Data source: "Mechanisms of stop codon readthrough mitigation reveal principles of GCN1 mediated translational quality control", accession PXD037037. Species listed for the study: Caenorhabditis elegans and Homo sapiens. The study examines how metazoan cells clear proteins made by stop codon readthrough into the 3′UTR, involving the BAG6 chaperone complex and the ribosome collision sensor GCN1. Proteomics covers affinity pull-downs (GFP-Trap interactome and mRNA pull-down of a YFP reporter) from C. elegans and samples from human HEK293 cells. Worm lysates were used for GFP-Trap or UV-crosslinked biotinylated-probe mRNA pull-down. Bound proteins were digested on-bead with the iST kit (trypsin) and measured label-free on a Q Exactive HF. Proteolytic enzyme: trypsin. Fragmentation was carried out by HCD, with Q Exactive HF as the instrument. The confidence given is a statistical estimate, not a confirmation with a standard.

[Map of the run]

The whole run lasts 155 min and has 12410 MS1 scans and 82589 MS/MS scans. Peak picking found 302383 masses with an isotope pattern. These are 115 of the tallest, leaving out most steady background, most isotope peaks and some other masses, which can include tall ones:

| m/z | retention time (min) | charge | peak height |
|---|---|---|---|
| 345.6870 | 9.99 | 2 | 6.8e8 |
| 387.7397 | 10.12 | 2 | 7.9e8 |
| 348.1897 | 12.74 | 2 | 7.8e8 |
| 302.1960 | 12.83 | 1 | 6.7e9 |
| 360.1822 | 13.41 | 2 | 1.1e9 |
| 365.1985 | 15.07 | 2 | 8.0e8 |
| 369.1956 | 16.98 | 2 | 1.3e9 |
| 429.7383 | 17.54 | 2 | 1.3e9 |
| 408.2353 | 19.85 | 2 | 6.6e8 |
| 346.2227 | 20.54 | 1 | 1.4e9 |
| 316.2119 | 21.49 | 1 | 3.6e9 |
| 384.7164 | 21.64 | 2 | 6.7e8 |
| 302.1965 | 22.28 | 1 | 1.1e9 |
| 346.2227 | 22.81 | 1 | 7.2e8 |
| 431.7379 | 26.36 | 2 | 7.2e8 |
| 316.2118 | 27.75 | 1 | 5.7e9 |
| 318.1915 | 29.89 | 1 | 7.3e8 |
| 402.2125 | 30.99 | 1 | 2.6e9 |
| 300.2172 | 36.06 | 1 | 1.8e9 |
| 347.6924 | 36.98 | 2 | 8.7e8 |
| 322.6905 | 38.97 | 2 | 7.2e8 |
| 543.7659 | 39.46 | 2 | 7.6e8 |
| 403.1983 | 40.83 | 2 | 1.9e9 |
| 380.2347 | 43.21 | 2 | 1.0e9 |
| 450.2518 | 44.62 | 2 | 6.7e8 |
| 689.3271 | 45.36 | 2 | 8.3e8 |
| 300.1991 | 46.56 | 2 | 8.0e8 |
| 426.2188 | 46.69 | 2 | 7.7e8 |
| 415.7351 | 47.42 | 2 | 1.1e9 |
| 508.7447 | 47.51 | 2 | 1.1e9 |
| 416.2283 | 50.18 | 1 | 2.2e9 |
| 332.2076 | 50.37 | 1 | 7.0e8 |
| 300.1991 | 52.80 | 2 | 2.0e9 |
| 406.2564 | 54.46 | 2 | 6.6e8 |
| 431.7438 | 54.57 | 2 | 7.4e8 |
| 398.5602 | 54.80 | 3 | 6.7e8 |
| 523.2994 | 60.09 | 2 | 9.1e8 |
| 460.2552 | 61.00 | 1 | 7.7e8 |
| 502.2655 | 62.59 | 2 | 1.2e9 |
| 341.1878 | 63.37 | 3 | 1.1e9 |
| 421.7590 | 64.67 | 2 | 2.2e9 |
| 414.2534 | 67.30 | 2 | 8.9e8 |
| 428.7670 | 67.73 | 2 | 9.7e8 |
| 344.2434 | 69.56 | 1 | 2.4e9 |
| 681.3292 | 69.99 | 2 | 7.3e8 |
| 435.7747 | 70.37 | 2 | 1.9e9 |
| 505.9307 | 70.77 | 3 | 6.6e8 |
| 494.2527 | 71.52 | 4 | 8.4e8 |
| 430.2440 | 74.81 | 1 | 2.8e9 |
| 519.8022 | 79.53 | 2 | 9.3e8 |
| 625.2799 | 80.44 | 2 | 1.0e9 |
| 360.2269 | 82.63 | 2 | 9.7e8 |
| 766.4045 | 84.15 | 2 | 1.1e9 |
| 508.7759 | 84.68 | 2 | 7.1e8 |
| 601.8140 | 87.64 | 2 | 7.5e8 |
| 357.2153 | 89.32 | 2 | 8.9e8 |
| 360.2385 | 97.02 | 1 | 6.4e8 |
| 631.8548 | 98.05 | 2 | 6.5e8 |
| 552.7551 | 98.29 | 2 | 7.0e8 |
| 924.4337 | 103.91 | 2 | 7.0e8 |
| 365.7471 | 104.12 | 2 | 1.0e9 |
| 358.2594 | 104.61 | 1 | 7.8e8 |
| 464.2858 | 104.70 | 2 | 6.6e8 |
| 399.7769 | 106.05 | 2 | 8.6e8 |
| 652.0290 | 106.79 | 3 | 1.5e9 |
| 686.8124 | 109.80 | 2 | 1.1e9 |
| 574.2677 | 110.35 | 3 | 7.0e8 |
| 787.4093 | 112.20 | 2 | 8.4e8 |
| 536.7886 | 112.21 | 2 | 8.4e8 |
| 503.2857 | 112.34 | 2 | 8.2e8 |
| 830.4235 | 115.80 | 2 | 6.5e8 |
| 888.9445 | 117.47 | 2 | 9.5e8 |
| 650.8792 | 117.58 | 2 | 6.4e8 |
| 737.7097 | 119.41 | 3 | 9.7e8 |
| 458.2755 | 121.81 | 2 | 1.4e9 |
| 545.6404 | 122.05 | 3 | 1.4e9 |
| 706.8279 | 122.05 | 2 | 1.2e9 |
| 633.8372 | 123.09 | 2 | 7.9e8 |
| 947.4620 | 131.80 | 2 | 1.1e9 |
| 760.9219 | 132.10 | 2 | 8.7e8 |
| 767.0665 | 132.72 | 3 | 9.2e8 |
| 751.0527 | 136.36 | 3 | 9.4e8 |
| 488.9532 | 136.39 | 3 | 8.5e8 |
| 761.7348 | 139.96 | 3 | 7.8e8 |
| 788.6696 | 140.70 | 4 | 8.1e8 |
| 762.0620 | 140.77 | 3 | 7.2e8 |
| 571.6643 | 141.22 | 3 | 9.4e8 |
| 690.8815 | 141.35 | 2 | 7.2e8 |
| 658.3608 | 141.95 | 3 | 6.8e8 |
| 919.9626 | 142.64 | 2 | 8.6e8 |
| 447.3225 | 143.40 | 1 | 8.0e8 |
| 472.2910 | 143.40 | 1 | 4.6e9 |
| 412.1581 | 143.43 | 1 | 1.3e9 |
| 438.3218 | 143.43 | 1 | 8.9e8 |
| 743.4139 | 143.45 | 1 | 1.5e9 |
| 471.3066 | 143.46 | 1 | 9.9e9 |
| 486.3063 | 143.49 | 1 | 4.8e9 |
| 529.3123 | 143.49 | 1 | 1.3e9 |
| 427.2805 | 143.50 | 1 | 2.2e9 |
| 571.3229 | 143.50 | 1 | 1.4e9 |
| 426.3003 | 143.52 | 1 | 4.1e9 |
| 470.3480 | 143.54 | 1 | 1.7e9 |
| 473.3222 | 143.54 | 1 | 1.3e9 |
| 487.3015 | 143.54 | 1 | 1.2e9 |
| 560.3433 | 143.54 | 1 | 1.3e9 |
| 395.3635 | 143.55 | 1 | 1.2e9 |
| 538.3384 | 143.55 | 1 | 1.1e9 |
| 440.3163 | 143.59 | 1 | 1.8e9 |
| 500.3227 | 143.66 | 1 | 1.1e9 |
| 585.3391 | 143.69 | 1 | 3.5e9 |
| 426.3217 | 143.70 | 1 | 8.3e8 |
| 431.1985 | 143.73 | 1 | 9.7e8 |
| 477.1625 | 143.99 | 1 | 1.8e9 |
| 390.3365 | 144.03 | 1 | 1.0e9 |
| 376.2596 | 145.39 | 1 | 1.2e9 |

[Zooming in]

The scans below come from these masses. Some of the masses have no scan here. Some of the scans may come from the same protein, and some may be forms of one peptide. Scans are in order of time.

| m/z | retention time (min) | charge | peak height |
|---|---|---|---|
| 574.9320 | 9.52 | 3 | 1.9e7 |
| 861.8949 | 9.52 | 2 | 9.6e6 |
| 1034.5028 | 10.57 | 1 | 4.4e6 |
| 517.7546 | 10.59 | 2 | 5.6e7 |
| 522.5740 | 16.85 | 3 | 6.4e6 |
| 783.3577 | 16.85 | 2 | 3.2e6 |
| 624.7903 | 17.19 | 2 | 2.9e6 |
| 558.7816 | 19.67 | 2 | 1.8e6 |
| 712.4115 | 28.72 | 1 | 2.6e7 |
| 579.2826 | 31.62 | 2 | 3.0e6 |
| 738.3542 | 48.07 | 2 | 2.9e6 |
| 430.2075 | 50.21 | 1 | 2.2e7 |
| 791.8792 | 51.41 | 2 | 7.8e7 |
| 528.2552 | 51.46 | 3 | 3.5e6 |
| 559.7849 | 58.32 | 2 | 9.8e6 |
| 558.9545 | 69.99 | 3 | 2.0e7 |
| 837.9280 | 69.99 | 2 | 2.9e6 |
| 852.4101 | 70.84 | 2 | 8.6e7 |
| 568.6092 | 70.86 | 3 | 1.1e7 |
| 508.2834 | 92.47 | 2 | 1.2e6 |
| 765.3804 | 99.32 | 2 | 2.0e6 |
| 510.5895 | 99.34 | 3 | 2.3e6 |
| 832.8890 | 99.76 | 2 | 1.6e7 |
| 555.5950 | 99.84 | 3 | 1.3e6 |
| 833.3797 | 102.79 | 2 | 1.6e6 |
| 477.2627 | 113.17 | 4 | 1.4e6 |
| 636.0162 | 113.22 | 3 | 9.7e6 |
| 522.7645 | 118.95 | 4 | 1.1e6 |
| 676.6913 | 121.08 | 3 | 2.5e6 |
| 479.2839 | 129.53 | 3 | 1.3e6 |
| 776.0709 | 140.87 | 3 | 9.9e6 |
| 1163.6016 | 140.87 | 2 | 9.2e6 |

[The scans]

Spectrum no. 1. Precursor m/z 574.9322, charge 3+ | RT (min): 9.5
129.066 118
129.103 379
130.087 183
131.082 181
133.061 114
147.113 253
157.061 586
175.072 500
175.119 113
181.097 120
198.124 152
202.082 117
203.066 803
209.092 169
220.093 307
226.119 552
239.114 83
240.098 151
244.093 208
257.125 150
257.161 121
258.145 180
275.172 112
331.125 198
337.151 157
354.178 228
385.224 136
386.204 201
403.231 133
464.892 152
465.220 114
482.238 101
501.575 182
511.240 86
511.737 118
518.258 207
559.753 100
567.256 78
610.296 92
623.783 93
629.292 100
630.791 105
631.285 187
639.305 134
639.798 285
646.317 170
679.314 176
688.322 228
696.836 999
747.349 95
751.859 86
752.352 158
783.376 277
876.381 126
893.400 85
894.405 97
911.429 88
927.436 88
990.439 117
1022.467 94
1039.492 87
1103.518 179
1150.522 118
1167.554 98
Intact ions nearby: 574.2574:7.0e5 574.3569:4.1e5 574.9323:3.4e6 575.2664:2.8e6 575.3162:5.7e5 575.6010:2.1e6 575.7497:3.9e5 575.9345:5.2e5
Annotated peaks:
* 147.11 = y(1)
* 275.17 = y(2)
* 403.23 = y(3)
* 518.26 = y(4)
* 646.32 = y(5)
* 783.38 = y(6)
* 911.43 = y(7)
* 1039.49 = y(8)
* 1167.55 = y(9)
* 696.84 = y(11)^2
* 464.89 = y(11)^3
* 203.07 = b(2)
* 331.13 = b(3)
* 129.10 = y(1)-H2O
* 130.09 = y(1)-NH3
* 257.16 = y(2)-H2O
* 258.15 = y(2)-NH3
* 386.20 = y(3)-NH3
* 629.29 = y(5)-NH3
* 894.41 = y(7)-NH3
* 1022.47 = y(8)-NH3
* 511.24 = y(8)-H2O^2
* 511.74 = y(8)-NH3^2
* 1150.52 = y(9)-NH3
* 639.31 = y(10)-H2O^2
* 639.80 = y(10)-NH3^2
* 688.32 = y(11)-NH3^2
* 751.86 = y(12)-H2O^2
* 752.35 = y(12)-NH3^2
* 175.07 = a(2)
* 198.12 = internal-QP-CO
* 226.12 = internal-QP
* 244.09 = internal-DQ
* 257.13 = internal-QQ
* 354.18 = internal-QPQ
* 482.24 = internal-QPQQ
* 610.30 = internal-PQQQQ
* 747.35 = internal-PQQQQH
Rank 1: SDQPQQQQHQDQQK (prob. 0.99)
From: Secreted protein (CELE_Y39B6A.5, Q9NET2)

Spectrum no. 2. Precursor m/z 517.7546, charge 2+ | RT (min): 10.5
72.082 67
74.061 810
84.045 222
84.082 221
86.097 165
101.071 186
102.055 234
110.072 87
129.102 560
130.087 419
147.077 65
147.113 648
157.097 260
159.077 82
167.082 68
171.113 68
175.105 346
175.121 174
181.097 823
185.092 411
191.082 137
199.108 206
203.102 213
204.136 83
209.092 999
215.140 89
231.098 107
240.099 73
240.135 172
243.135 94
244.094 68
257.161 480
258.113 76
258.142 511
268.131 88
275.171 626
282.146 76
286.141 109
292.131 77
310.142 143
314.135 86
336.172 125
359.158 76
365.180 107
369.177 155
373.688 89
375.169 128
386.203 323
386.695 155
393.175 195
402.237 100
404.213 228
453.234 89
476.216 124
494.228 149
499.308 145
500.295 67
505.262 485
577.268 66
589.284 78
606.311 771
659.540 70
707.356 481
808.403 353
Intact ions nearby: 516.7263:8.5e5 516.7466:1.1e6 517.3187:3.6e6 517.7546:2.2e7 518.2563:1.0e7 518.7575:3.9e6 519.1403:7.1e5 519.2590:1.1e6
Annotated peaks:
* 147.11 = y(1)
* 275.17 = y(2)
* 404.21 = y(3)
* 505.26 = y(4)
* 606.31 = y(5)
* 707.36 = y(6)
* 808.40 = y(7)
* 453.23 = y(8)^2
* 129.10 = y(1)-H2O
* 130.09 = y(1)-NH3
* 257.16 = y(2)-H2O
* 258.14 = y(2)-NH3
* 386.20 = y(3)-H2O
* 589.28 = y(5)-NH3
* 209.09 = b(2)-H2O
* 310.14 = b(3)-H2O
* 102.06 = a(1)
* 199.11 = a(2)
* 185.09 = internal-TT-H2O
* 203.10 = internal-TT
* 231.10 = internal-TE
* 359.16 = internal-TEQ
* 74.06 = immonium T
* 84.05 = immonium E-H2O
* 84.08 = immonium K-NH3
* 101.07 = immonium Q
Rank 1: EPTTTTEQK (prob. 0.99)
From: CSD domain-containing protein (cey-4, G5EDV3)

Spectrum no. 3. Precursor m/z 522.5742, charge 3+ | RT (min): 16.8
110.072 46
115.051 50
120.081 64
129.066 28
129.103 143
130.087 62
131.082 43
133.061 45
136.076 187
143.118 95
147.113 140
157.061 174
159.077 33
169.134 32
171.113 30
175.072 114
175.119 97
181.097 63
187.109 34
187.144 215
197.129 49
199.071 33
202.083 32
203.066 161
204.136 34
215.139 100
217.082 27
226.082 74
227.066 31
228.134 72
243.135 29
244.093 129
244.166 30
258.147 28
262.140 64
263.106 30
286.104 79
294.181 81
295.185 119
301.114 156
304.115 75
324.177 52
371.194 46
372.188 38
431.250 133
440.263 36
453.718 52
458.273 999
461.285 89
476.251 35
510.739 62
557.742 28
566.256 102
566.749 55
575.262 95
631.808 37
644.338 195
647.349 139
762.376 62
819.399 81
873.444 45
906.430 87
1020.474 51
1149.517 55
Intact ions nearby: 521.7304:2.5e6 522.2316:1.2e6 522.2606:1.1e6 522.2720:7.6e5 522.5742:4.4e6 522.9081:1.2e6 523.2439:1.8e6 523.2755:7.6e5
Annotated peaks:
* 147.11 = y(1)
* 204.14 = y(2)
* 461.29 = y(4)
* 647.35 = y(6)
* 324.18 = y(6)^2
* 762.38 = y(7)
* 819.40 = y(8)
* 906.43 = y(9)
* 453.72 = y(9)^2
* 1020.47 = y(10)
* 510.74 = y(10)^2
* 1149.52 = y(11)
* 575.26 = y(11)^2
* 631.81 = y(12)^2
* 203.07 = b(2)
* 304.12 = b(3)
* 129.10 = y(1)-H2O
* 130.09 = y(1)-NH3
* 187.11 = y(2)-NH3
* 566.26 = y(11)-H2O^2
* 566.75 = y(11)-NH3^2
* 286.10 = b(3)-H2O
* 175.07 = a(2)
Rank 1: SDTIENSGDGETRGK (prob. 0.99)
From: CSD domain-containing protein (cey-4, G5EDV3)

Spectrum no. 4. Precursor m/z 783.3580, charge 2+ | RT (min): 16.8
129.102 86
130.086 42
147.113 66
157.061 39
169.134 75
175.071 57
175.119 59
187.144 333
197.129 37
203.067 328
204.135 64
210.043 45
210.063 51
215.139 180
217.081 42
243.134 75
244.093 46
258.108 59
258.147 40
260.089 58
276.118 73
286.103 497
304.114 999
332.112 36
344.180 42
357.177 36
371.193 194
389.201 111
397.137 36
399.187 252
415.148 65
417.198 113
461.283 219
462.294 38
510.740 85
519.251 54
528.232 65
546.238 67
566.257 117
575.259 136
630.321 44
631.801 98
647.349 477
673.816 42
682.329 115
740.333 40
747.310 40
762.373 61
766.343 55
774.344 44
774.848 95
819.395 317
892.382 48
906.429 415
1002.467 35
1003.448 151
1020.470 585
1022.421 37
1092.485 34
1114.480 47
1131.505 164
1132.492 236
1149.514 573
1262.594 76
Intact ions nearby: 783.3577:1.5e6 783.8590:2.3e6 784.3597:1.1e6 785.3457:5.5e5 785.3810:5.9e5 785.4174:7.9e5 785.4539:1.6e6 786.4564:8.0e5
The same neutral mass as scan 3, at another charge and at about the same time. Shared peaks include scan 3's y(7), y(8), y(9), y(10), y(10)^2, y(11), y(11)^2 and y(12)^2.
Annotated peaks:
* 147.11 = y(1)
* 204.14 = y(2)
* 461.28 = y(4)
* 647.35 = y(6)
* 762.37 = y(7)
* 819.40 = y(8)
* 906.43 = y(9)
* 1020.47 = y(10)
* 510.74 = y(10)^2
* 1149.51 = y(11)
* 575.26 = y(11)^2
* 1262.59 = y(12)
* 631.80 = y(12)^2
* 682.33 = y(13)^2
* 203.07 = b(2)
* 304.11 = b(3)
* 417.20 = b(4)
* 546.24 = b(5)
* 747.31 = b(7)
* 129.10 = y(1)-H2O
* 130.09 = y(1)-NH3
* 630.32 = y(6)-NH3
* 1002.47 = y(10)-H2O
* 1003.45 = y(10)-NH3
* 1131.51 = y(11)-H2O
* 1132.49 = y(11)-NH3
* 566.26 = y(11)-H2O^2
* 673.82 = y(13)-NH3^2
* 286.10 = b(3)-H2O
* 399.19 = b(4)-H2O
* 528.23 = b(5)-H2O
* 175.07 = a(2)
* 276.12 = a(3)
* 389.20 = a(4)
* 774.34 = p-H2O^2
* 774.85 = p-NH3^2
* 187.14 = internal-TI-CO
* 197.13 = internal-TI-H2O
* 215.14 = internal-TI
* 217.08 = internal-DT
* 243.13 = internal-IE
* 244.09 = internal-EN
* 260.09 = internal-SGD
* 344.18 = internal-TIE
* 357.18 = internal-IEN
Rank 1: SDTIENSGDGETRGK (prob. 0.99)
From: CSD domain-containing protein (cey-4, G5EDV3)

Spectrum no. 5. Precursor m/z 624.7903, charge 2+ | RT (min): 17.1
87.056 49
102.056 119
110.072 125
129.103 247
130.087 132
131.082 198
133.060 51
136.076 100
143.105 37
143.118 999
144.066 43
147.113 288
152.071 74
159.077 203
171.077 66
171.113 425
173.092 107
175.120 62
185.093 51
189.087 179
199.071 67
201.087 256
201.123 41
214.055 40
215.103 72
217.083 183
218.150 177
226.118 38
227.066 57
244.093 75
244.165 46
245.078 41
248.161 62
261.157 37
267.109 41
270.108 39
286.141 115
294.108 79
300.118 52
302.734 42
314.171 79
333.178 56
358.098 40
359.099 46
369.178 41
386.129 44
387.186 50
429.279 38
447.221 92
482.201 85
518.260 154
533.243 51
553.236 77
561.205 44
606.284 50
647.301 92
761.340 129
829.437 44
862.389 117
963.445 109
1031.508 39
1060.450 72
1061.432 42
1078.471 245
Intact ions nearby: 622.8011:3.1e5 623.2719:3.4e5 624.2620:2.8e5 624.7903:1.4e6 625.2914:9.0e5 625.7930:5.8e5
Annotated peaks:
* 147.11 = y(1)
* 218.15 = y(2)
* 333.18 = y(3)
* 447.22 = y(4)
* 518.26 = y(5)
* 647.30 = y(6)
* 761.34 = y(7)
* 862.39 = y(8)
* 963.45 = y(9)
* 1078.47 = y(10)
* 171.11 = b(2)
* 286.14 = b(3)
* 387.19 = b(4)
* 129.10 = y(1)-H2O
* 130.09 = y(1)-NH3
* 201.12 = y(2)-NH3
* 1060.45 = y(10)-H2O
* 1061.43 = y(10)-NH3
* 369.18 = b(4)-H2O
* 143.12 = a(2)
* 173.09 = internal-EA-CO
* 189.09 = internal-DT-CO
* 199.07 = internal-DT-H2O
* 201.09 = internal-EA
* 215.10 = internal-VD
* 217.08 = internal-DT
* 244.09 = internal-NE
* 87.06 = immonium N
* 102.06 = immonium E
Rank 1: AVDTTNEANDAK (prob. 0.99)
From: CSD domain-containing protein (cey-4, G5EDV3)

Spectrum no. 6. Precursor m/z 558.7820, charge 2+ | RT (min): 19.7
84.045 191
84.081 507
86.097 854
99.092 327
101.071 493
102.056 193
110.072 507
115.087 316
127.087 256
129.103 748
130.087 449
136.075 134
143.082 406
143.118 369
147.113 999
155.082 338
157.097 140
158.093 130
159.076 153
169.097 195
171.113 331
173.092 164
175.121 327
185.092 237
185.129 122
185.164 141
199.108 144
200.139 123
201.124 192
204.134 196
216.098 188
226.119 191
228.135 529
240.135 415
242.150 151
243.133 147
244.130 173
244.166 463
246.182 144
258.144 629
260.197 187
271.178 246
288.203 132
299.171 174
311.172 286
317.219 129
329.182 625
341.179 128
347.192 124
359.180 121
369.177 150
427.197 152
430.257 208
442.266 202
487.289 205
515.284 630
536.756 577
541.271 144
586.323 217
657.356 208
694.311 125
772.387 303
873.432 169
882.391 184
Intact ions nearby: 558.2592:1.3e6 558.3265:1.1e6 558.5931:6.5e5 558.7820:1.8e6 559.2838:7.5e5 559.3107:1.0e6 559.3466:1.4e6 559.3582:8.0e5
Annotated peaks:
* 147.11 = y(1)
* 347.19 = y(3)
* 515.28 = y(5)
* 586.32 = y(6)
* 657.36 = y(7)
* 329.18 = y(7)^2
* 772.39 = y(8)
* 873.43 = y(9)
* 143.08 = b(2)
* 244.13 = b(3)
* 129.10 = y(1)-H2O
* 130.09 = y(1)-NH3
* 258.14 = y(2)-H2O
* 226.12 = b(3)-H2O
* 115.09 = a(2)
* 240.14 = internal-AAP
* 311.17 = internal-AAPA
* 369.18 = internal-PAAE
* 84.05 = immonium E-H2O
* 84.08 = immonium K-NH3
* 102.06 = immonium E
Rank 1: AATTDAAPAAEK (prob. 0.99)
From: CSD domain-containing protein (cey-4, G5EDV3)

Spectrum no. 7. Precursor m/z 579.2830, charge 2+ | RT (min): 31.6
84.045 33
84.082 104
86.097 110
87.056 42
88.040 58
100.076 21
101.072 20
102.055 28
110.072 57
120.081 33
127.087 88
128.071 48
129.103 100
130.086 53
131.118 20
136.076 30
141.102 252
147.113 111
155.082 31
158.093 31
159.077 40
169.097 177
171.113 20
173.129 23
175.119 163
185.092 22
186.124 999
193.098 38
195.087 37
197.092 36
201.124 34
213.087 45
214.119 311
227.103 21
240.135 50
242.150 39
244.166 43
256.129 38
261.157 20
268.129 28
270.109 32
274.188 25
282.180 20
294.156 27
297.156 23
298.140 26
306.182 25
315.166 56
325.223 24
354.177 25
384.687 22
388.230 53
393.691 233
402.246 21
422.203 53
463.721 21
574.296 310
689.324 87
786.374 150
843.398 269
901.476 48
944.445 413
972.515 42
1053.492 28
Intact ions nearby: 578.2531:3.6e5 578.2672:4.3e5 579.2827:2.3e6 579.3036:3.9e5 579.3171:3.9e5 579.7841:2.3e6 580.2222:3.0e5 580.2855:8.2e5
Annotated peaks:
* 175.12 = y(1)
* 274.19 = y(2)
* 388.23 = y(3)
* 574.30 = y(5)
* 689.32 = y(6)
* 786.37 = y(7)
* 393.69 = y(7)^2
* 843.40 = y(8)
* 422.20 = y(8)^2
* 944.45 = y(9)
* 214.12 = b(2)
* 315.17 = b(3)
* 158.09 = y(1)-NH3
* 384.69 = y(7)-H2O^2
* 463.72 = y(9)-H2O^2
* 197.09 = b(2)-NH3
* 297.16 = b(3)-H2O
* 298.14 = b(3)-NH3
* 354.18 = b(4)-H2O
* 87.06 = a(1)
* 186.12 = a(2)
* 127.09 = internal-GP-CO
* 155.08 = internal-GP
* 159.08 = internal-TG
* 173.13 = internal-VT-CO
* 185.09 = internal-PD-CO
* 201.12 = internal-VT
* 213.09 = internal-PD
* 256.13 = internal-TGP
* 270.11 = internal-GPD
* 84.05 = immonium E-H2O
* 88.04 = immonium D
* 102.06 = immonium E
Rank 1: NVTGPDGENVR (prob. 0.99)
From: CSD domain-containing protein (cey-4, G5EDV3)

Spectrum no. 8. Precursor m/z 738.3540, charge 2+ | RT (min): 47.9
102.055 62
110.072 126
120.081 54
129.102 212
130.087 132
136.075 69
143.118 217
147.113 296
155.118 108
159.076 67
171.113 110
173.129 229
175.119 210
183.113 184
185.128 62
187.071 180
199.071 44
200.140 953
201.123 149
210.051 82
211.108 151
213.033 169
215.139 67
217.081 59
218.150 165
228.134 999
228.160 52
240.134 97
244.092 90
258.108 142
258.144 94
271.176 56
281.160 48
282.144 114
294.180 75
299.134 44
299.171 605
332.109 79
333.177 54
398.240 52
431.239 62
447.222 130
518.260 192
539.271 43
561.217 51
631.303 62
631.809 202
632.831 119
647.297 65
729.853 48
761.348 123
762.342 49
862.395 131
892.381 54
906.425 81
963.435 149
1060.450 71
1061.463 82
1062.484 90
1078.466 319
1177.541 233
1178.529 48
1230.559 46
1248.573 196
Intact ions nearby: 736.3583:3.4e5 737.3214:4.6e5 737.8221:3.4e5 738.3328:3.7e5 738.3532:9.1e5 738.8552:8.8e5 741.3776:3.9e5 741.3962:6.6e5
Against scan 5, this peptide measures about 227.13 Da heavier. The peaks in common include scan 5's y(3), y(4), y(5), y(6), y(7), y(8), y(9) and y(10). Shifted by that mass: scan 5's b(2) to 398.24 (b(4) here).
Annotated peaks:
* 147.11 = y(1)
* 218.15 = y(2)
* 333.18 = y(3)
* 447.22 = y(4)
* 518.26 = y(5)
* 647.30 = y(6)
* 761.35 = y(7)
* 862.40 = y(8)
* 963.44 = y(9)
* 1078.47 = y(10)
* 1177.54 = y(11)
* 1248.57 = y(12)
* 228.13 = b(2)
* 299.17 = b(3)
* 398.24 = b(4)
* 129.10 = y(1)-H2O
* 130.09 = y(1)-NH3
* 201.12 = y(2)-NH3
* 1060.45 = y(10)-H2O
* 1230.56 = y(12)-H2O
* 211.11 = b(2)-NH3
* 281.16 = b(3)-H2O
* 282.14 = b(3)-NH3
* 200.14 = a(2)
* 271.18 = a(3)
* 143.12 = internal-AV-CO
* 159.08 = internal-DA-CO
* 171.11 = internal-AV
* 185.13 = internal-LA
* 187.07 = internal-DA
* 199.07 = internal-DT-H2O
* 217.08 = internal-DT
* 244.09 = internal-NE
* 102.06 = immonium E
* 1061.46 = y(10)-H2O 13C
Rank 1: NLAVDTTNEANDAK (prob. 0.99)
From: CSD domain-containing protein (cey-4, G5EDV3)

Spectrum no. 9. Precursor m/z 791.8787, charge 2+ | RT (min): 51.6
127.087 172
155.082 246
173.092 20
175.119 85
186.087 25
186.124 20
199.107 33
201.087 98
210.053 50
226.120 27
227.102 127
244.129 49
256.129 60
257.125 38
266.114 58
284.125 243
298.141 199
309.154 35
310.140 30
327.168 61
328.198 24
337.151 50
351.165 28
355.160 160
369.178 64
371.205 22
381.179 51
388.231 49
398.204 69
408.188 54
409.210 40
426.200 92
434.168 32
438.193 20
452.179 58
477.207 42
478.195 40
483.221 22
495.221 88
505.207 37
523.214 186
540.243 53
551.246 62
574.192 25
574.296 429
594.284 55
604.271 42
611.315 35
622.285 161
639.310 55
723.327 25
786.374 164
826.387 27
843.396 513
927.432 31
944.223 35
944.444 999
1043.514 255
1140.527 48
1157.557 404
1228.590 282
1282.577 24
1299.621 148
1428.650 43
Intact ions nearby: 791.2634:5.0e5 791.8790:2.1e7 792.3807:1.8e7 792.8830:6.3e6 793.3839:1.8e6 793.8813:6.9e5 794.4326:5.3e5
Compared with scan 7, this peptide measures about 425.19 Da heavier. Shared peaks include that scan's y(1), y(3), y(5), y(7), y(8) and y(9). Moved by the same mass: that scan's b(2) to 639.31 (b(7) here).
Annotated peaks:
* 175.12 = y(1)
* 388.23 = y(3)
* 574.30 = y(5)
* 786.37 = y(7)
* 843.40 = y(8)
* 944.44 = y(9)
* 1043.51 = y(10)
* 1157.56 = y(11)
* 1228.59 = y(12)
* 1299.62 = y(13)
* 155.08 = b(2)
* 284.13 = b(3)
* 355.16 = b(4)
* 426.20 = b(5)
* 540.24 = b(6)
* 639.31 = b(7)
* 371.21 = y(3)-NH3
* 1140.53 = y(11)-NH3
* 266.11 = b(3)-H2O
* 337.15 = b(4)-H2O
* 408.19 = b(5)-H2O
* 523.21 = b(6)-NH3
* 622.29 = b(7)-NH3
* 723.33 = b(8)-NH3
* 127.09 = a(2)
* 256.13 = a(3)
* 327.17 = a(4)
* 398.20 = a(5)
* 611.32 = a(7)
* 173.09 = internal-EA-CO
* 186.09 = internal-AN
* 199.11 = internal-PE-CO
* 201.09 = internal-EA
* 227.10 = internal-PE
* 257.13 = internal-AAN
* 298.14 = internal-PEA
* 369.18 = internal-PEAA
* 483.22 = internal-PEAAN
Rank 1: GPEAANVTGPDGENVR (prob. 0.99)
From: CSD domain-containing protein (cey-4, G5EDV3)

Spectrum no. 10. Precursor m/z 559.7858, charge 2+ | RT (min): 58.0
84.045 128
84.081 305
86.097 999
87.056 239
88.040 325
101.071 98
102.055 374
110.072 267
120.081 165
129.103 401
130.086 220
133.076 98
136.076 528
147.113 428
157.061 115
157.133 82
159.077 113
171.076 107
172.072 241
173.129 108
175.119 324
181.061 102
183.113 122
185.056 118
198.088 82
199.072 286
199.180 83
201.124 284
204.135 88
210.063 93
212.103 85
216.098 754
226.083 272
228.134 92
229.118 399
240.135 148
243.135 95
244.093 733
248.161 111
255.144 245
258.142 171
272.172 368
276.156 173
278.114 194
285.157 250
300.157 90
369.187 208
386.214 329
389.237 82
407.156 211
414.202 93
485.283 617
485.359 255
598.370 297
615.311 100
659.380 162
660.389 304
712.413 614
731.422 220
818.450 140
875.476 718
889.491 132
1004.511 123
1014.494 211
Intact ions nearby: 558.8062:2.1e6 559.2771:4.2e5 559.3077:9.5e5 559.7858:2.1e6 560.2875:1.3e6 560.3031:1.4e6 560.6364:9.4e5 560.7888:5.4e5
Annotated peaks:
* 175.12 = y(1)
* 272.17 = y(2)
* 386.21 = y(3)
* 485.28 = y(4)
* 598.37 = y(5)
* 712.41 = y(6)
* 875.48 = y(7)
* 1004.51 = y(8)
* 244.09 = b(2)
* 407.16 = b(3)
* 255.14 = y(2)-NH3
* 369.19 = y(3)-NH3
* 226.08 = b(2)-H2O
* 87.06 = a(1)
* 216.10 = a(2)
* 212.10 = internal-NP
* 228.13 = internal-NI
* 278.11 = internal-YN
* 84.05 = immonium E-H2O
* 86.10 = immonium L/I
* 102.06 = immonium E
* 136.08 = immonium Y
Rank 1: NEYNIVNPR (prob. 0.99)
From: Cystinosin homolog (ctns-1, Q09500)

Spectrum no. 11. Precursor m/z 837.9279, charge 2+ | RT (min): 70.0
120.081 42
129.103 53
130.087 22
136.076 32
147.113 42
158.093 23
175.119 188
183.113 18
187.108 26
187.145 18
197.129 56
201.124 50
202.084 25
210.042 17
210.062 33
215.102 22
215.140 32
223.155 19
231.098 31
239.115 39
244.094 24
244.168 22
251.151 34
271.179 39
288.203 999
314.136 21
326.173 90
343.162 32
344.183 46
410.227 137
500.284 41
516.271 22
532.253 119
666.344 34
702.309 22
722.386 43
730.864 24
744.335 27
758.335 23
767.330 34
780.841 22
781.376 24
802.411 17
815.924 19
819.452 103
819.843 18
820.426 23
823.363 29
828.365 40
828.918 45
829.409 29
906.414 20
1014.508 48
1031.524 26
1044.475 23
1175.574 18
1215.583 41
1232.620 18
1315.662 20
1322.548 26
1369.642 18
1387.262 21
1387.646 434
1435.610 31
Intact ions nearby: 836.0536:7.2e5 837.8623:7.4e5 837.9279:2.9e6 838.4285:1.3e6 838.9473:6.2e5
Annotated peaks:
* 175.12 = y(1)
* 288.20 = y(2)
* 500.28 = y(4)
* 819.45 = y(6)
* 1031.52 = y(8)
* 516.27 = y(8)^2
* 1232.62 = y(10)
* 666.34 = y(11)^2
* 730.86 = y(12)^2
* 781.38 = y(13)^2
* 215.14 = b(2)
* 344.18 = b(3)
* 1175.57 = b(10)
* 1387.65 = b(12)
* 158.09 = y(1)-NH3
* 271.18 = y(2)-NH3
* 802.41 = y(6)-NH3
* 1014.51 = y(8)-NH3
* 1215.58 = y(10)-NH3
* 197.13 = b(2)-H2O
* 326.17 = b(3)-H2O
* 1369.64 = b(12)-H2O
* 187.15 = a(2)
* 828.92 = p-H2O^2
* 829.41 = p-NH3^2
* 187.11 = internal-VS
* 202.08 = internal-SN
* 231.10 = internal-TE
* 532.25 = internal-PDYR
* 744.34 = internal-PDYRPD
* 136.08 = immonium Y
Rank 1: ITEVSNPDYRPDIR (prob. 0.99)
From: Beta-ureidopropionase (upb-1, Q19437)

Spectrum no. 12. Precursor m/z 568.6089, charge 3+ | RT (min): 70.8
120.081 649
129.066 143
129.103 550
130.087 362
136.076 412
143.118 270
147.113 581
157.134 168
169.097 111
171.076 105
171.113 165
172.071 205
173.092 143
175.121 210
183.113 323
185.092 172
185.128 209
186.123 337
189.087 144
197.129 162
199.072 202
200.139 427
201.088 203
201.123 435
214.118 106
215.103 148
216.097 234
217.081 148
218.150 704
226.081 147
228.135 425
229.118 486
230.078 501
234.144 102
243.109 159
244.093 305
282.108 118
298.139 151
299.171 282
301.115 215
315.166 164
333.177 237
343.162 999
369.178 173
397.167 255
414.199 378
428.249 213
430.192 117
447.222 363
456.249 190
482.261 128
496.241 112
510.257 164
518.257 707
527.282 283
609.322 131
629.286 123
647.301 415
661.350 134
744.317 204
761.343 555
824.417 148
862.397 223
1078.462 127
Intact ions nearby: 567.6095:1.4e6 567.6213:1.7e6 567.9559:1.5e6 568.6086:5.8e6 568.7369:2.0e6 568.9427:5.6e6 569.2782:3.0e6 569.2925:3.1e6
Compared with scan 8, the neutral mass is about 228.11 Da heavier. Shared peaks include that scan's y(2), y(3), y(4), y(5), y(6), y(7), y(8) and y(10). Shifted by that mass: scan 8's b(2) to 456.25 (b(4) here), b(3) to 527.28 (b(5) here).
Annotated peaks:
* 147.11 = y(1)
* 218.15 = y(2)
* 333.18 = y(3)
* 447.22 = y(4)
* 518.26 = y(5)
* 647.30 = y(6)
* 761.34 = y(7)
* 862.40 = y(8)
* 1078.46 = y(10)
* 229.12 = b(2)
* 343.16 = b(3)
* 456.25 = b(4)
* 527.28 = b(5)
* 129.10 = y(1)-H2O
* 130.09 = y(1)-NH3
* 200.14 = y(2)-H2O
* 430.19 = y(4)-NH3
* 629.29 = y(6)-H2O
* 744.32 = y(7)-NH3
* 510.26 = b(5)-NH3
* 609.32 = b(6)-NH3
* 824.42 = b(8)-H2O
* 201.12 = a(2)
* 315.17 = a(3)
* 428.25 = a(4)
* 143.12 = internal-AV-CO
* 157.13 = internal-LA-CO
* 171.11 = internal-AV
* 173.09 = internal-EA-CO
* 185.13 = internal-LA
* 189.09 = internal-DT-CO
* 199.07 = internal-DT-H2O
* 201.09 = internal-EA
* 215.10 = internal-VD
* 216.10 = internal-TN
* 217.08 = internal-DT
* 226.08 = internal-NE-H2O
* 228.14 = internal-NL
* 230.08 = internal-DN
* 244.09 = internal-NE
* 299.17 = internal-NLA
* 301.12 = internal-AND
* 414.20 = internal-DNLA
Rank 1: LDNLAVDTTNEANDAK (prob. 0.99)
From: CSD domain-containing protein (cey-4, G5EDV3)

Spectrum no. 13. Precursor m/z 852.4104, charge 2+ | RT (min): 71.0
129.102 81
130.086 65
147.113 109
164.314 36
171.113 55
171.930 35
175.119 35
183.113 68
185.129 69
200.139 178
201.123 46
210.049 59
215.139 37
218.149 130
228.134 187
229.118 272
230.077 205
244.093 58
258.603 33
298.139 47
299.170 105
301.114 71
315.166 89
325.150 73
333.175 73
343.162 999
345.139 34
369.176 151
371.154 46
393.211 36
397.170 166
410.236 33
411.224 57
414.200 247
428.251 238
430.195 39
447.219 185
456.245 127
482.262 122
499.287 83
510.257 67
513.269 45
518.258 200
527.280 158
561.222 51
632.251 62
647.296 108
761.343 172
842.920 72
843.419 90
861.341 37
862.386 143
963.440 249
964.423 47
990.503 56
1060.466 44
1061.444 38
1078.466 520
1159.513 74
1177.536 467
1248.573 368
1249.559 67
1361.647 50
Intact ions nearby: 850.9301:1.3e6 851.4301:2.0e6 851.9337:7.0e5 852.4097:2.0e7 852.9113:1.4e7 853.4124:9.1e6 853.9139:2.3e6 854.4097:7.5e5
The same neutral mass as scan 12, in a different charge state and at about the same time. Recurring here: scan 12's y(2), y(3), y(4), y(5), y(6), y(7), y(8) and y(10).
Annotated peaks:
* 147.11 = y(1)
* 218.15 = y(2)
* 333.18 = y(3)
* 447.22 = y(4)
* 518.26 = y(5)
* 647.30 = y(6)
* 761.34 = y(7)
* 862.39 = y(8)
* 963.44 = y(9)
* 1078.47 = y(10)
* 1177.54 = y(11)
* 1248.57 = y(12)
* 1361.65 = y(13)
* 229.12 = b(2)
* 343.16 = b(3)
* 456.25 = b(4)
* 527.28 = b(5)
* 129.10 = y(1)-H2O
* 130.09 = y(1)-NH3
* 200.14 = y(2)-H2O
* 430.20 = y(4)-NH3
* 1060.47 = y(10)-H2O
* 1061.44 = y(10)-NH3
* 1159.51 = y(11)-H2O
* 325.15 = b(3)-H2O
* 510.26 = b(5)-NH3
* 201.12 = a(2)
* 315.17 = a(3)
* 428.25 = a(4)
* 499.29 = a(5)
* 171.11 = internal-AV
* 185.13 = internal-LA
* 228.13 = internal-NL
* 230.08 = internal-DN
* 244.09 = internal-NE
* 299.17 = internal-NLA
* 301.11 = internal-AND
* 345.14 = internal-TNE
* 414.20 = internal-DNLA
Rank 1: LDNLAVDTTNEANDAK (prob. 0.99)
From: CSD domain-containing protein (cey-4, G5EDV3)

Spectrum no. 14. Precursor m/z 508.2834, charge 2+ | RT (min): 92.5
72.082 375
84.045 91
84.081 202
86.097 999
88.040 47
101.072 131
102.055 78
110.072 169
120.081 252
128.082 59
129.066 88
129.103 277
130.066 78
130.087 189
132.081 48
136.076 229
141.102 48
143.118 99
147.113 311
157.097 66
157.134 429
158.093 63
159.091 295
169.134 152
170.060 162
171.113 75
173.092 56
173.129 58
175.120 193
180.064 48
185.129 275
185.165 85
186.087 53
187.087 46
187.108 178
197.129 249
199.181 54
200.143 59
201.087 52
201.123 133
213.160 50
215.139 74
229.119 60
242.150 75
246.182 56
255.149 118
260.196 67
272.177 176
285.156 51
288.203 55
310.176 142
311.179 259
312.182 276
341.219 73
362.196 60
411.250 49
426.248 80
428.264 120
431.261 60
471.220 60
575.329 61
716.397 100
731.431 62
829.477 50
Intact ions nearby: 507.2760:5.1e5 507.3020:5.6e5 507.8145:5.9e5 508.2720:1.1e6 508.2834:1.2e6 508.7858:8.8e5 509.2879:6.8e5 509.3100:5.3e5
Annotated peaks:
* 147.11 = y(1)
* 246.18 = y(2)
* 431.26 = y(4)
* 716.40 = y(7)
* 829.48 = y(8)
* 129.10 = y(1)-H2O
* 130.09 = y(1)-NH3
* 272.18 = a(2)
* 285.16 = internal-AVN
* 72.08 = immonium V
* 84.08 = immonium K-NH3
* 86.10 = immonium L/I
* 88.04 = immonium D
* 159.09 = immonium W
Rank 1: WLDAVNAVK (prob. 0.99)
From: Intermediate filament protein ifc-2 (ifc-2, Q21067)

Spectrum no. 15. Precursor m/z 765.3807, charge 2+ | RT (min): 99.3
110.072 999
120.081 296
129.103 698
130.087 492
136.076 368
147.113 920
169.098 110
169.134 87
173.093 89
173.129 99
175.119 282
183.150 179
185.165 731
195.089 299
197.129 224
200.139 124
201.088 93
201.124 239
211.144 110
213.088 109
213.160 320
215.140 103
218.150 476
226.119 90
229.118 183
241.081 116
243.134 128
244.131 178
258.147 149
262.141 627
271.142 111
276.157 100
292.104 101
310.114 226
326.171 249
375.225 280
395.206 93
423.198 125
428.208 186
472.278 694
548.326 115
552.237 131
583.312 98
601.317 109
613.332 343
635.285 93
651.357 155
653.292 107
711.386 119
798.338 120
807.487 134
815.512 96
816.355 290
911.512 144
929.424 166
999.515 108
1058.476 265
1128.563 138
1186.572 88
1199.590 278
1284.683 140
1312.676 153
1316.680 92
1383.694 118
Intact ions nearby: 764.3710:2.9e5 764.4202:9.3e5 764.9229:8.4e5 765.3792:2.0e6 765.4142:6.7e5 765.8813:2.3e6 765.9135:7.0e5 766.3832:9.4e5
Annotated peaks:
* 147.11 = y(1)
* 262.14 = y(2)
* 375.23 = y(3)
* 472.28 = y(4)
* 601.32 = y(5)
* 195.09 = b(2)
* 310.11 = b(3)
* 423.20 = b(4)
* 552.24 = b(5)
* 653.29 = b(6)
* 816.36 = b(7)
* 929.42 = b(8)
* 1058.48 = b(9)
* 129.10 = y(1)-H2O
* 130.09 = y(1)-NH3
* 244.13 = y(2)-H2O
* 583.31 = y(5)-H2O
* 292.10 = b(3)-H2O
* 635.29 = b(6)-H2O
* 798.34 = b(7)-H2O
* 395.21 = a(4)
* 183.15 = internal-PL-CO
* 201.12 = internal-DI-CO
* 211.14 = internal-PL
* 215.14 = internal-IE-CO
* 229.12 = internal-DI
* 243.13 = internal-IE
* 326.17 = internal-PLD
* 110.07 = immonium H
* 136.08 = immonium Y
Rank 1: HGDIETYIEPLDK (prob. 0.99)
From: peptide-methionine (S)-S-oxide reductase (msra-1, O02089)

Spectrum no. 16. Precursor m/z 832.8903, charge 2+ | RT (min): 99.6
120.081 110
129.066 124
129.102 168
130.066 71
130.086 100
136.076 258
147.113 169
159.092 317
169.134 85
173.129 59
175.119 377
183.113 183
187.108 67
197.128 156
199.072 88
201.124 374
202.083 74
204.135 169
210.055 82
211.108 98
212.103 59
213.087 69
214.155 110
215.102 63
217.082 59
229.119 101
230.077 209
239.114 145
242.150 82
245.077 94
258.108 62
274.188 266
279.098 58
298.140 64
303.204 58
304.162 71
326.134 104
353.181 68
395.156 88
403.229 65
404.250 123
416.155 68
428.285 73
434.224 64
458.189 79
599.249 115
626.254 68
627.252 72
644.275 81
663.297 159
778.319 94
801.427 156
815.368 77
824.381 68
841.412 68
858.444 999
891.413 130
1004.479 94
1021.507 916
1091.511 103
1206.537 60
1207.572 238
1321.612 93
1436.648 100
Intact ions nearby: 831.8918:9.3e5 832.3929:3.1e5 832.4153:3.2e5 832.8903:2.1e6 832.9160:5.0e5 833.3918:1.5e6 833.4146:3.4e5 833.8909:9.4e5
Annotated peaks:
* 175.12 = y(1)
* 274.19 = y(2)
* 403.23 = y(3)
* 801.43 = y(7)
* 858.44 = y(8)
* 1021.51 = y(9)
* 1207.57 = y(10)
* 1321.61 = y(11)
* 1436.65 = y(12)
* 229.12 = b(2)
* 458.19 = b(4)
* 644.28 = b(5)
* 841.41 = y(8)-NH3
* 1004.48 = y(9)-NH3
* 211.11 = b(2)-H2O
* 326.13 = b(3)-H2O
* 626.25 = b(5)-H2O
* 627.25 = b(5)-NH3
* 201.12 = a(2)
* 824.38 = p-NH3^2
* 187.11 = internal-VD-CO
* 202.08 = internal-DN-CO
* 215.10 = internal-VD
* 230.08 = internal-DN
* 416.16 = internal-DNW
* 136.08 = immonium Y
* 159.09 = immonium W
Rank 1: EVDNWYGGNNLEVR (prob. 0.99)
From: NADH dehydrogenase [ubiquinone] 1 beta subcomplex subunit 9 (C16A3.5, Q18036)

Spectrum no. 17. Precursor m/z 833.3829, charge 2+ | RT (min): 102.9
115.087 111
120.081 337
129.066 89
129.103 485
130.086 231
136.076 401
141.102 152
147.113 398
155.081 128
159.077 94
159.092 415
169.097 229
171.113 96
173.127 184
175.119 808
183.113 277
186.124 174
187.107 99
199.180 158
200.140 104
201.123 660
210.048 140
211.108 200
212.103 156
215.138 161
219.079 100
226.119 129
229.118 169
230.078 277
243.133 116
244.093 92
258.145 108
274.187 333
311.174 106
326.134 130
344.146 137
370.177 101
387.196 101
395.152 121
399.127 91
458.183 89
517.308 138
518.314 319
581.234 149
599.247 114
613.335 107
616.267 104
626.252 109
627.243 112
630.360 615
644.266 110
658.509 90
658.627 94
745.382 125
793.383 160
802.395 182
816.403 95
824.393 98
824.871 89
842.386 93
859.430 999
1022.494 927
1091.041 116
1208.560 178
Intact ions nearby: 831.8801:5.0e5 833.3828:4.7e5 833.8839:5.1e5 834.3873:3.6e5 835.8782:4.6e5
Compared with scan 16, the neutral mass is about 0.99 Da heavier. Shared peaks include that scan's b(2), b(4), b(5), y(1) and y(2). Shifted by that mass: that scan's y(7) to 802.40, y(8) to 859.43, y(9) to 1022.49, y(10) to 1208.56.
Annotated peaks:
* 175.12 = y(1)
* 274.19 = y(2)
* 630.36 = y(5)
* 745.38 = y(6)
* 802.40 = y(7)
* 859.43 = y(8)
* 1022.49 = y(9)
* 1208.56 = y(10)
* 229.12 = b(2)
* 344.15 = b(3)
* 458.18 = b(4)
* 644.27 = b(5)
* 613.34 = y(5)-NH3
* 842.39 = y(8)-NH3
* 211.11 = b(2)-H2O
* 326.13 = b(3)-H2O
* 626.25 = b(5)-H2O
* 627.24 = b(5)-NH3
* 201.12 = a(2)
* 824.87 = p-NH3^2
* 215.14 = internal-LE-CO
* 230.08 = internal-DN
* 243.13 = internal-LE
* 136.08 = immonium Y
* 159.09 = immonium W
Rank 1: EVDNWYGGN(+0.98)NLEVR (prob. 0.98)
From: NADH dehydrogenase [ubiquinone] 1 beta subcomplex subunit 9 (C16A3.5, Q18036)

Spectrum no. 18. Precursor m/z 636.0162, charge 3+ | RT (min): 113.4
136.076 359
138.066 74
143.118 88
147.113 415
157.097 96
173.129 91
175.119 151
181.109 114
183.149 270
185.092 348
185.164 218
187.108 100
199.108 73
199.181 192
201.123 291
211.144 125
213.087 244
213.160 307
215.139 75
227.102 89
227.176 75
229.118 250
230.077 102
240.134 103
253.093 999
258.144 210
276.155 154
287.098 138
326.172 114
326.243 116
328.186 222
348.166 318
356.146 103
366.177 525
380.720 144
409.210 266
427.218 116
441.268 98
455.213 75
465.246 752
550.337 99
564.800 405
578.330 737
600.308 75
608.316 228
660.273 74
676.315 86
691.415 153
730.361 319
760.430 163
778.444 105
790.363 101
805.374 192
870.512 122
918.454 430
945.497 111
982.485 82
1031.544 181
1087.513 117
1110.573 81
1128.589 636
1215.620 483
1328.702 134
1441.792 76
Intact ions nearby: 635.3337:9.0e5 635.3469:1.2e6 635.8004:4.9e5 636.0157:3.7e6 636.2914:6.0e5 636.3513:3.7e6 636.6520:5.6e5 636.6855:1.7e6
Annotated peaks:
* 147.11 = y(1)
* 276.16 = y(2)
* 805.37 = y(6)
* 918.45 = y(7)
* 1031.54 = y(8)
* 1128.59 = y(9)
* 564.80 = y(9)^2
* 1215.62 = y(10)
* 608.32 = y(10)^2
* 1328.70 = y(11)
* 1441.79 = y(12)
* 253.09 = b(2)
* 366.18 = b(3)
* 465.25 = b(4)
* 578.33 = b(5)
* 691.42 = b(6)
* 778.44 = b(7)
* 258.14 = y(2)-H2O
* 1110.57 = y(9)-H2O
* 348.17 = b(3)-H2O
* 760.43 = b(7)-H2O
* 380.72 = b(7)-H2O^2
* 550.34 = a(5)
* 157.10 = internal-SP-CO
* 173.13 = internal-IS-CO
* 183.15 = internal-PI-CO
* 185.09 = internal-SP
* 185.16 = internal-IV-CO
* 199.18 = internal-II-CO
* 201.12 = internal-IS
* 211.14 = internal-PI
* 213.16 = internal-IV
* 227.18 = internal-II
* 229.12 = internal-DI
* 326.24 = internal-IVI
* 328.19 = internal-DIV
* 441.27 = internal-DIVI
Rank 1: HDIVIISPILERDEEK (prob. 0.99)
From: Beta-ureidopropionase (upb-1, Q19437)

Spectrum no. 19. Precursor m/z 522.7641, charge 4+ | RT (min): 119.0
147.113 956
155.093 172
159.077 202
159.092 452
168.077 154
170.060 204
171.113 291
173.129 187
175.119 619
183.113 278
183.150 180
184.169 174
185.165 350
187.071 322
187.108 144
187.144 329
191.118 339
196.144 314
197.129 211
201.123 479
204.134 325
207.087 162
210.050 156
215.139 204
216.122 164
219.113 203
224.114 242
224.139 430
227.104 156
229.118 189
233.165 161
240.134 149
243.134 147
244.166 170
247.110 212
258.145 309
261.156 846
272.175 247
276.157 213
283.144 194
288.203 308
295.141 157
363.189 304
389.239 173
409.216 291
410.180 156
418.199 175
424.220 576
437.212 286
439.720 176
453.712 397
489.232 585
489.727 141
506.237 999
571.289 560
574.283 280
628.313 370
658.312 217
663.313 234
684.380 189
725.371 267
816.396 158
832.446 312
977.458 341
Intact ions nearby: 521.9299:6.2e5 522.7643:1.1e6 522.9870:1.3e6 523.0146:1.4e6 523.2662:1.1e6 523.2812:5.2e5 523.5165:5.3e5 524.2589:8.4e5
Annotated peaks:
* 147.11 = y(1)
* 204.13 = y(2)
* 261.16 = y(3)
* 424.22 = y(4)
* 571.29 = y(5)
* 684.38 = y(6)
* 418.20 = b(7)^2
* 453.71 = b(8)^2
* 977.46 = b(9)
* 489.23 = b(9)^2
* 574.28 = b(11)^2
* 187.11 = y(2)-NH3
* 295.14 = b(5)-H2O^2
* 437.21 = internal-HLDA
Rank 1: FNAHHLDAALGEQLFYGGK (prob. 0.99)
From: Probable elongation factor 1-beta/1-delta 2 (eef-1B.2, Q9U2H9)

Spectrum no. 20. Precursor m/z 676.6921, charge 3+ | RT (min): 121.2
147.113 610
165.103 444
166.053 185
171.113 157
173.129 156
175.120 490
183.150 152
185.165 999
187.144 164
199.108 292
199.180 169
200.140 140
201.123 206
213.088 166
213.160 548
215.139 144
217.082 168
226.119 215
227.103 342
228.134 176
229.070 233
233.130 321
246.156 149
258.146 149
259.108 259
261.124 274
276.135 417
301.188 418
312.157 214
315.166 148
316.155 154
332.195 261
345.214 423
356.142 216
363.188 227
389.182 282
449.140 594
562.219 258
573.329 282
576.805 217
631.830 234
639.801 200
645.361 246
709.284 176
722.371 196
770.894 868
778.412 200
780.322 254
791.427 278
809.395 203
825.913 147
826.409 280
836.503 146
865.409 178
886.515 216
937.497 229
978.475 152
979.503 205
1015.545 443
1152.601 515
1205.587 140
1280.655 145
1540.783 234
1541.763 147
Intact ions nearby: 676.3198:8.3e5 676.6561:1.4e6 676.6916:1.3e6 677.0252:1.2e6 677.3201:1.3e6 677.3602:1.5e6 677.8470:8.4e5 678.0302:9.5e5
Annotated peaks:
* 175.12 = y(1)
* 645.36 = y(5)
* 1015.55 = y(8)
* 1152.60 = y(9)
* 576.81 = y(9)^2
* 1280.66 = y(10)
* 722.37 = y(11)^2
* 1540.78 = y(12)
* 770.89 = y(12)^2
* 213.16 = b(2)
* 631.83 = y(10)-H2O^2
* 825.91 = y(13)-H2O^2
* 826.41 = y(13)-NH3^2
* 185.17 = a(2)
* 389.18 = internal-QPY
Rank 1: LVFQPYQHEQIEEIVR (prob. 0.99)
From: Origin recognition complex subunit 1 (orc-1, Q9XX17)

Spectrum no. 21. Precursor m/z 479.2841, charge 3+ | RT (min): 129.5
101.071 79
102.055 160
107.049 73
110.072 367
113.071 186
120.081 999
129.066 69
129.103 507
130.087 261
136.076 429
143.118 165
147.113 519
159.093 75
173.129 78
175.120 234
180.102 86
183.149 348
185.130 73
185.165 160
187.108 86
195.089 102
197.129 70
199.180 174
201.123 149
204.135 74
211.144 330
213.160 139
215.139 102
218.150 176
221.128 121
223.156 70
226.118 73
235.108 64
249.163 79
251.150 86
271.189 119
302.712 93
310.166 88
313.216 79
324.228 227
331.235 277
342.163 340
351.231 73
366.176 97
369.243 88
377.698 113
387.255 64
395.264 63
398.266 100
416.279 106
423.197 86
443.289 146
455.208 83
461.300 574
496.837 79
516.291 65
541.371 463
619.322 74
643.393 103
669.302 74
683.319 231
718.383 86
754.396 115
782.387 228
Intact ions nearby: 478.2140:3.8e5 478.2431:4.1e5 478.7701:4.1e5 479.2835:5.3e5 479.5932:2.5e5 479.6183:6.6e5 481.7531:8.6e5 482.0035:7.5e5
Annotated peaks:
* 147.11 = y(1)
* 218.15 = y(2)
* 331.24 = y(3)
* 541.37 = y(5)
* 271.19 = y(5)^2
* 455.21 = b(4)
* 683.32 = b(6)
* 342.16 = b(6)^2
* 782.39 = b(7)
* 129.10 = y(1)-H2O
* 130.09 = y(1)-NH3
* 201.12 = y(2)-NH3
* 197.13 = b(2)-CH4SO
* 619.32 = b(6)-CH4SO
* 754.40 = a(7)
* 324.23 = internal-IPI
* 366.18 = internal-HLD
* 395.26 = internal-PILA
* 423.20 = internal-GHLD
* 110.07 = immonium H
Rank 1: LM(+15.99)GHLDVIPILAK (prob. 0.95)
From: G-protein coupled receptor-associated protein LMBRD2 (C47G2.4, Q18695)

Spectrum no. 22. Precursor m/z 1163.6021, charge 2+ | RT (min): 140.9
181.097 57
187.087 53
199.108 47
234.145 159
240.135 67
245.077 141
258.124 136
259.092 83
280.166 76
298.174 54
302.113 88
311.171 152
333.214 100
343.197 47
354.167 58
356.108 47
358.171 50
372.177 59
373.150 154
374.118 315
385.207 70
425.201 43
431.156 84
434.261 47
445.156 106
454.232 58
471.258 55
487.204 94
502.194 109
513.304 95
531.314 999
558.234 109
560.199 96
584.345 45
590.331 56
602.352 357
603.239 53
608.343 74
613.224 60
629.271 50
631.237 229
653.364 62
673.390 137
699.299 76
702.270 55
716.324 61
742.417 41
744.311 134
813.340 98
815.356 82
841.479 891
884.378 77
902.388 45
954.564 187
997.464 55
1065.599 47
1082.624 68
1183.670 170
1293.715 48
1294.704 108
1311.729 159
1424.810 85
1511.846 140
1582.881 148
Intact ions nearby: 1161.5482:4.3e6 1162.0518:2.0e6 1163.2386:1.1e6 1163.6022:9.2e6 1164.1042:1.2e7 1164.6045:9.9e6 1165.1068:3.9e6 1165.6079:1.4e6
Annotated peaks:
* 234.15 = y(2)
* 333.21 = y(3)
* 434.26 = y(4)
* 531.31 = y(5)
* 602.35 = y(6)
* 673.39 = y(7)
* 841.48 = y(9)
* 954.56 = y(10)
* 1082.62 = y(11)
* 1183.67 = y(12)
* 1311.73 = y(13)
* 1424.81 = y(14)
* 1511.85 = y(15)
* 1582.88 = y(16)
* 258.12 = b(2)
* 373.15 = b(3)
* 502.19 = b(4)
* 631.24 = b(5)
* 815.36 = b(7)
* 902.39 = b(8)
* 513.30 = y(5)-H2O
* 584.35 = y(6)-H2O
* 1065.60 = y(11)-NH3
* 1293.72 = y(13)-H2O
* 1294.70 = y(13)-NH3
* 613.22 = b(5)-H2O
* 884.38 = b(8)-H2O
* 997.46 = b(9)-H2O
* 603.24 = a(5)
* 181.10 = internal-PT-H2O
* 199.11 = internal-PT
* 240.14 = internal-PAA
* 245.08 = internal-DE
* 259.09 = internal-EE
* 280.17 = internal-PTV-H2O
* 298.17 = internal-PTV
* 302.11 = internal-WD
* 311.17 = internal-PAAA
* 343.20 = internal-IQT
* 354.17 = internal-EEI-H2O
* 356.11 = internal-DEE-H2O
* 358.17 = internal-QTQ
* 372.18 = internal-EEI
* 374.12 = internal-DEE
* 385.21 = internal-PTVS
* 431.16 = internal-WDE
* 471.26 = internal-IQTQ
* 487.20 = internal-DEEI
* 560.20 = internal-WDEE
Rank 1: AWDEEIASIQTQLPAAAPTVSK (prob. 0.99)
From: NADH dehydrogenase [ubiquinone] 1 beta subcomplex subunit 9 (C16A3.5, Q18036)

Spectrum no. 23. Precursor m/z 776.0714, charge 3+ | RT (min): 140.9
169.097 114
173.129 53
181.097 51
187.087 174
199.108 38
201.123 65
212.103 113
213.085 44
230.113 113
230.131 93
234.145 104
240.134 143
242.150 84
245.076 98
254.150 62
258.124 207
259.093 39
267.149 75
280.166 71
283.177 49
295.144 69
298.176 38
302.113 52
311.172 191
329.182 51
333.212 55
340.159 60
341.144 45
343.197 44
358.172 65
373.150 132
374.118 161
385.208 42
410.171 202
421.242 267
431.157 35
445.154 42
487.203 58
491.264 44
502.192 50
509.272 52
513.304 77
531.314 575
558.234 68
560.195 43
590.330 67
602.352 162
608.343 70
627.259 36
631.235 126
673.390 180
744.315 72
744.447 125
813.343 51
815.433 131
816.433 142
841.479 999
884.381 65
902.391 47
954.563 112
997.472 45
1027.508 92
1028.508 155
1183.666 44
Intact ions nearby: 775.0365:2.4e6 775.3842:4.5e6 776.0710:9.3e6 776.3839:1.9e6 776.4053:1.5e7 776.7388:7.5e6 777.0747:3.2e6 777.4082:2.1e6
Same neutral mass as scan 22, at another charge and at about the same time. The peaks in common include that scan's y(2), y(3), y(5), y(6), y(7), y(9), y(10) and y(12).
Annotated peaks:
* 234.15 = y(2)
* 333.21 = y(3)
* 531.31 = y(5)
* 602.35 = y(6)
* 673.39 = y(7)
* 841.48 = y(9)
* 421.24 = y(9)^2
* 954.56 = y(10)
* 1183.67 = y(12)
* 258.12 = b(2)
* 373.15 = b(3)
* 502.19 = b(4)
* 631.24 = b(5)
* 744.32 = b(6)
* 902.39 = b(8)
* 513.30 = y(5)-H2O
* 884.38 = b(8)-H2O
* 997.47 = b(9)-H2O
* 230.13 = a(2)
* 169.10 = internal-PA
* 173.13 = internal-SI-CO
* 181.10 = internal-PT-H2O
* 199.11 = internal-PT
* 201.12 = internal-SI
* 212.10 = internal-QT-H2O
* 230.11 = internal-QT
* 240.13 = internal-PAA
* 242.15 = internal-IQ
* 245.08 = internal-DE
* 259.09 = internal-EE
* 280.17 = internal-PTV-H2O
* 298.18 = internal-PTV
* 302.11 = internal-WD
* 311.17 = internal-PAAA
* 329.18 = internal-SIQ
* 340.16 = internal-QTQ-H2O
* 343.20 = internal-IQT
* 358.17 = internal-QTQ
* 374.12 = internal-DEE
* 385.21 = internal-PTVS
* 431.16 = internal-WDE
* 487.20 = internal-DEEI
* 509.27 = internal-PAAAPT
* 560.20 = internal-WDEE
Rank 1: AWDEEIASIQTQLPAAAPTVSK (prob. 0.99)
From: NADH dehydrogenase [ubiquinone] 1 beta subcomplex subunit 9 (C16A3.5, Q18036)

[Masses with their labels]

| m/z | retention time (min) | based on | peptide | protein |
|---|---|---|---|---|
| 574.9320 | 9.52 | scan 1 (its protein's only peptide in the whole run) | SDQPQQQQHQDQQK | Secreted protein (Q9NET2) (rests on one peptide) |
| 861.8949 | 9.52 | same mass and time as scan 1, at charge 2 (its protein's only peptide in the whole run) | SDQPQQQQHQDQQK | Secreted protein (Q9NET2) (rests on one peptide) |
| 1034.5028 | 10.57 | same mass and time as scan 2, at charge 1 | EPTTTTEQK | cey-4 |
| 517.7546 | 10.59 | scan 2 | EPTTTTEQK | cey-4 |
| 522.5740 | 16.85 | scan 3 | SDTIENSGDGETRGK | cey-4 |
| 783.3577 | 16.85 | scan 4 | SDTIENSGDGETRGK | cey-4 |
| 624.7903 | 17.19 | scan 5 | AVDTTNEANDAK | cey-4 |
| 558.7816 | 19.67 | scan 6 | AATTDAAPAAEK | cey-4 |
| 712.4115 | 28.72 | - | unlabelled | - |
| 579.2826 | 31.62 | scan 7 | NVTGPDGENVR | cey-4 |
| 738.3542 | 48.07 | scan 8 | NLAVDTTNEANDAK | cey-4 |
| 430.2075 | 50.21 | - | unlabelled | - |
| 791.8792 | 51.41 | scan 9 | GPEAANVTGPDGENVR | cey-4 |
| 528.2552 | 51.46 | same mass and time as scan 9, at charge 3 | GPEAANVTGPDGENVR | cey-4 |
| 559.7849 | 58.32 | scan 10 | NEYNIVNPR | ctns-1 |
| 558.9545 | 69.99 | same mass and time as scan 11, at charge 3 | ITEVSNPDYRPDIR | upb-1 |
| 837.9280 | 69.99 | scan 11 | ITEVSNPDYRPDIR | upb-1 |
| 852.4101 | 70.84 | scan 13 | LDNLAVDTTNEANDAK | cey-4 |
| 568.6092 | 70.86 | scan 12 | LDNLAVDTTNEANDAK | cey-4 |
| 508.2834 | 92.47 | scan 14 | WLDAVNAVK | ifc-2 |
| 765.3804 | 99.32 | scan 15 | HGDIETYIEPLDK | msra-1 |
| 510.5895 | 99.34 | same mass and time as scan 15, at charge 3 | HGDIETYIEPLDK | msra-1 |
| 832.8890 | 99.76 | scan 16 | EVDNWYGGNNLEVR | C16A3.5 |
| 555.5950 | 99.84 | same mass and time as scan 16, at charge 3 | EVDNWYGGNNLEVR | C16A3.5 |
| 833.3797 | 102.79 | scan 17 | EVDNWYGGN(+0.98)NLEVR | C16A3.5 |
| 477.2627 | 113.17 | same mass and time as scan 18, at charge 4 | HDIVIISPILERDEEK | upb-1 |
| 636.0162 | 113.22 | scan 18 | HDIVIISPILERDEEK | upb-1 |
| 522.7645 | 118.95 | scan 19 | FNAHHLDAALGEQLFYGGK | eef-1B.2 |
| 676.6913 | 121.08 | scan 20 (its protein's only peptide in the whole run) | LVFQPYQHEQIEEIVR | orc-1 (rests on one peptide) |
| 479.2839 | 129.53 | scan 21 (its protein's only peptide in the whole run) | LM(+15.99)GHLDVIPILAK | C47G2.4 (rests on one peptide) |
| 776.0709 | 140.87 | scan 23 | AWDEEIASIQTQLPAAAPTVSK | C16A3.5 |
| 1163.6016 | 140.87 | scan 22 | AWDEEIASIQTQLPAAAPTVSK | C16A3.5 |

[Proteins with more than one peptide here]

- Scans 2, 3, 4, 5, 6, 7, 8, 9, 12 and 13: 8 peptides of CSD domain-containing protein (cey-4, G5EDV3). These scans cover residues 25-40, 153-168, 216-230, 255-266 and 277-285 of its 294 residues.
- Scans 11 and 18: 2 peptides of Beta-ureidopropionase (upb-1, Q19437). These scans cover residues 160-175 and 371-384 of its 387 residues.
- Scans 16, 17, 22 and 23: 2 peptides of NADH dehydrogenase [ubiquinone] 1 beta subcomplex subunit 9 (C16A3.5, Q18036). These scans cover residues 28-41 and 142-163 of its 163 residues.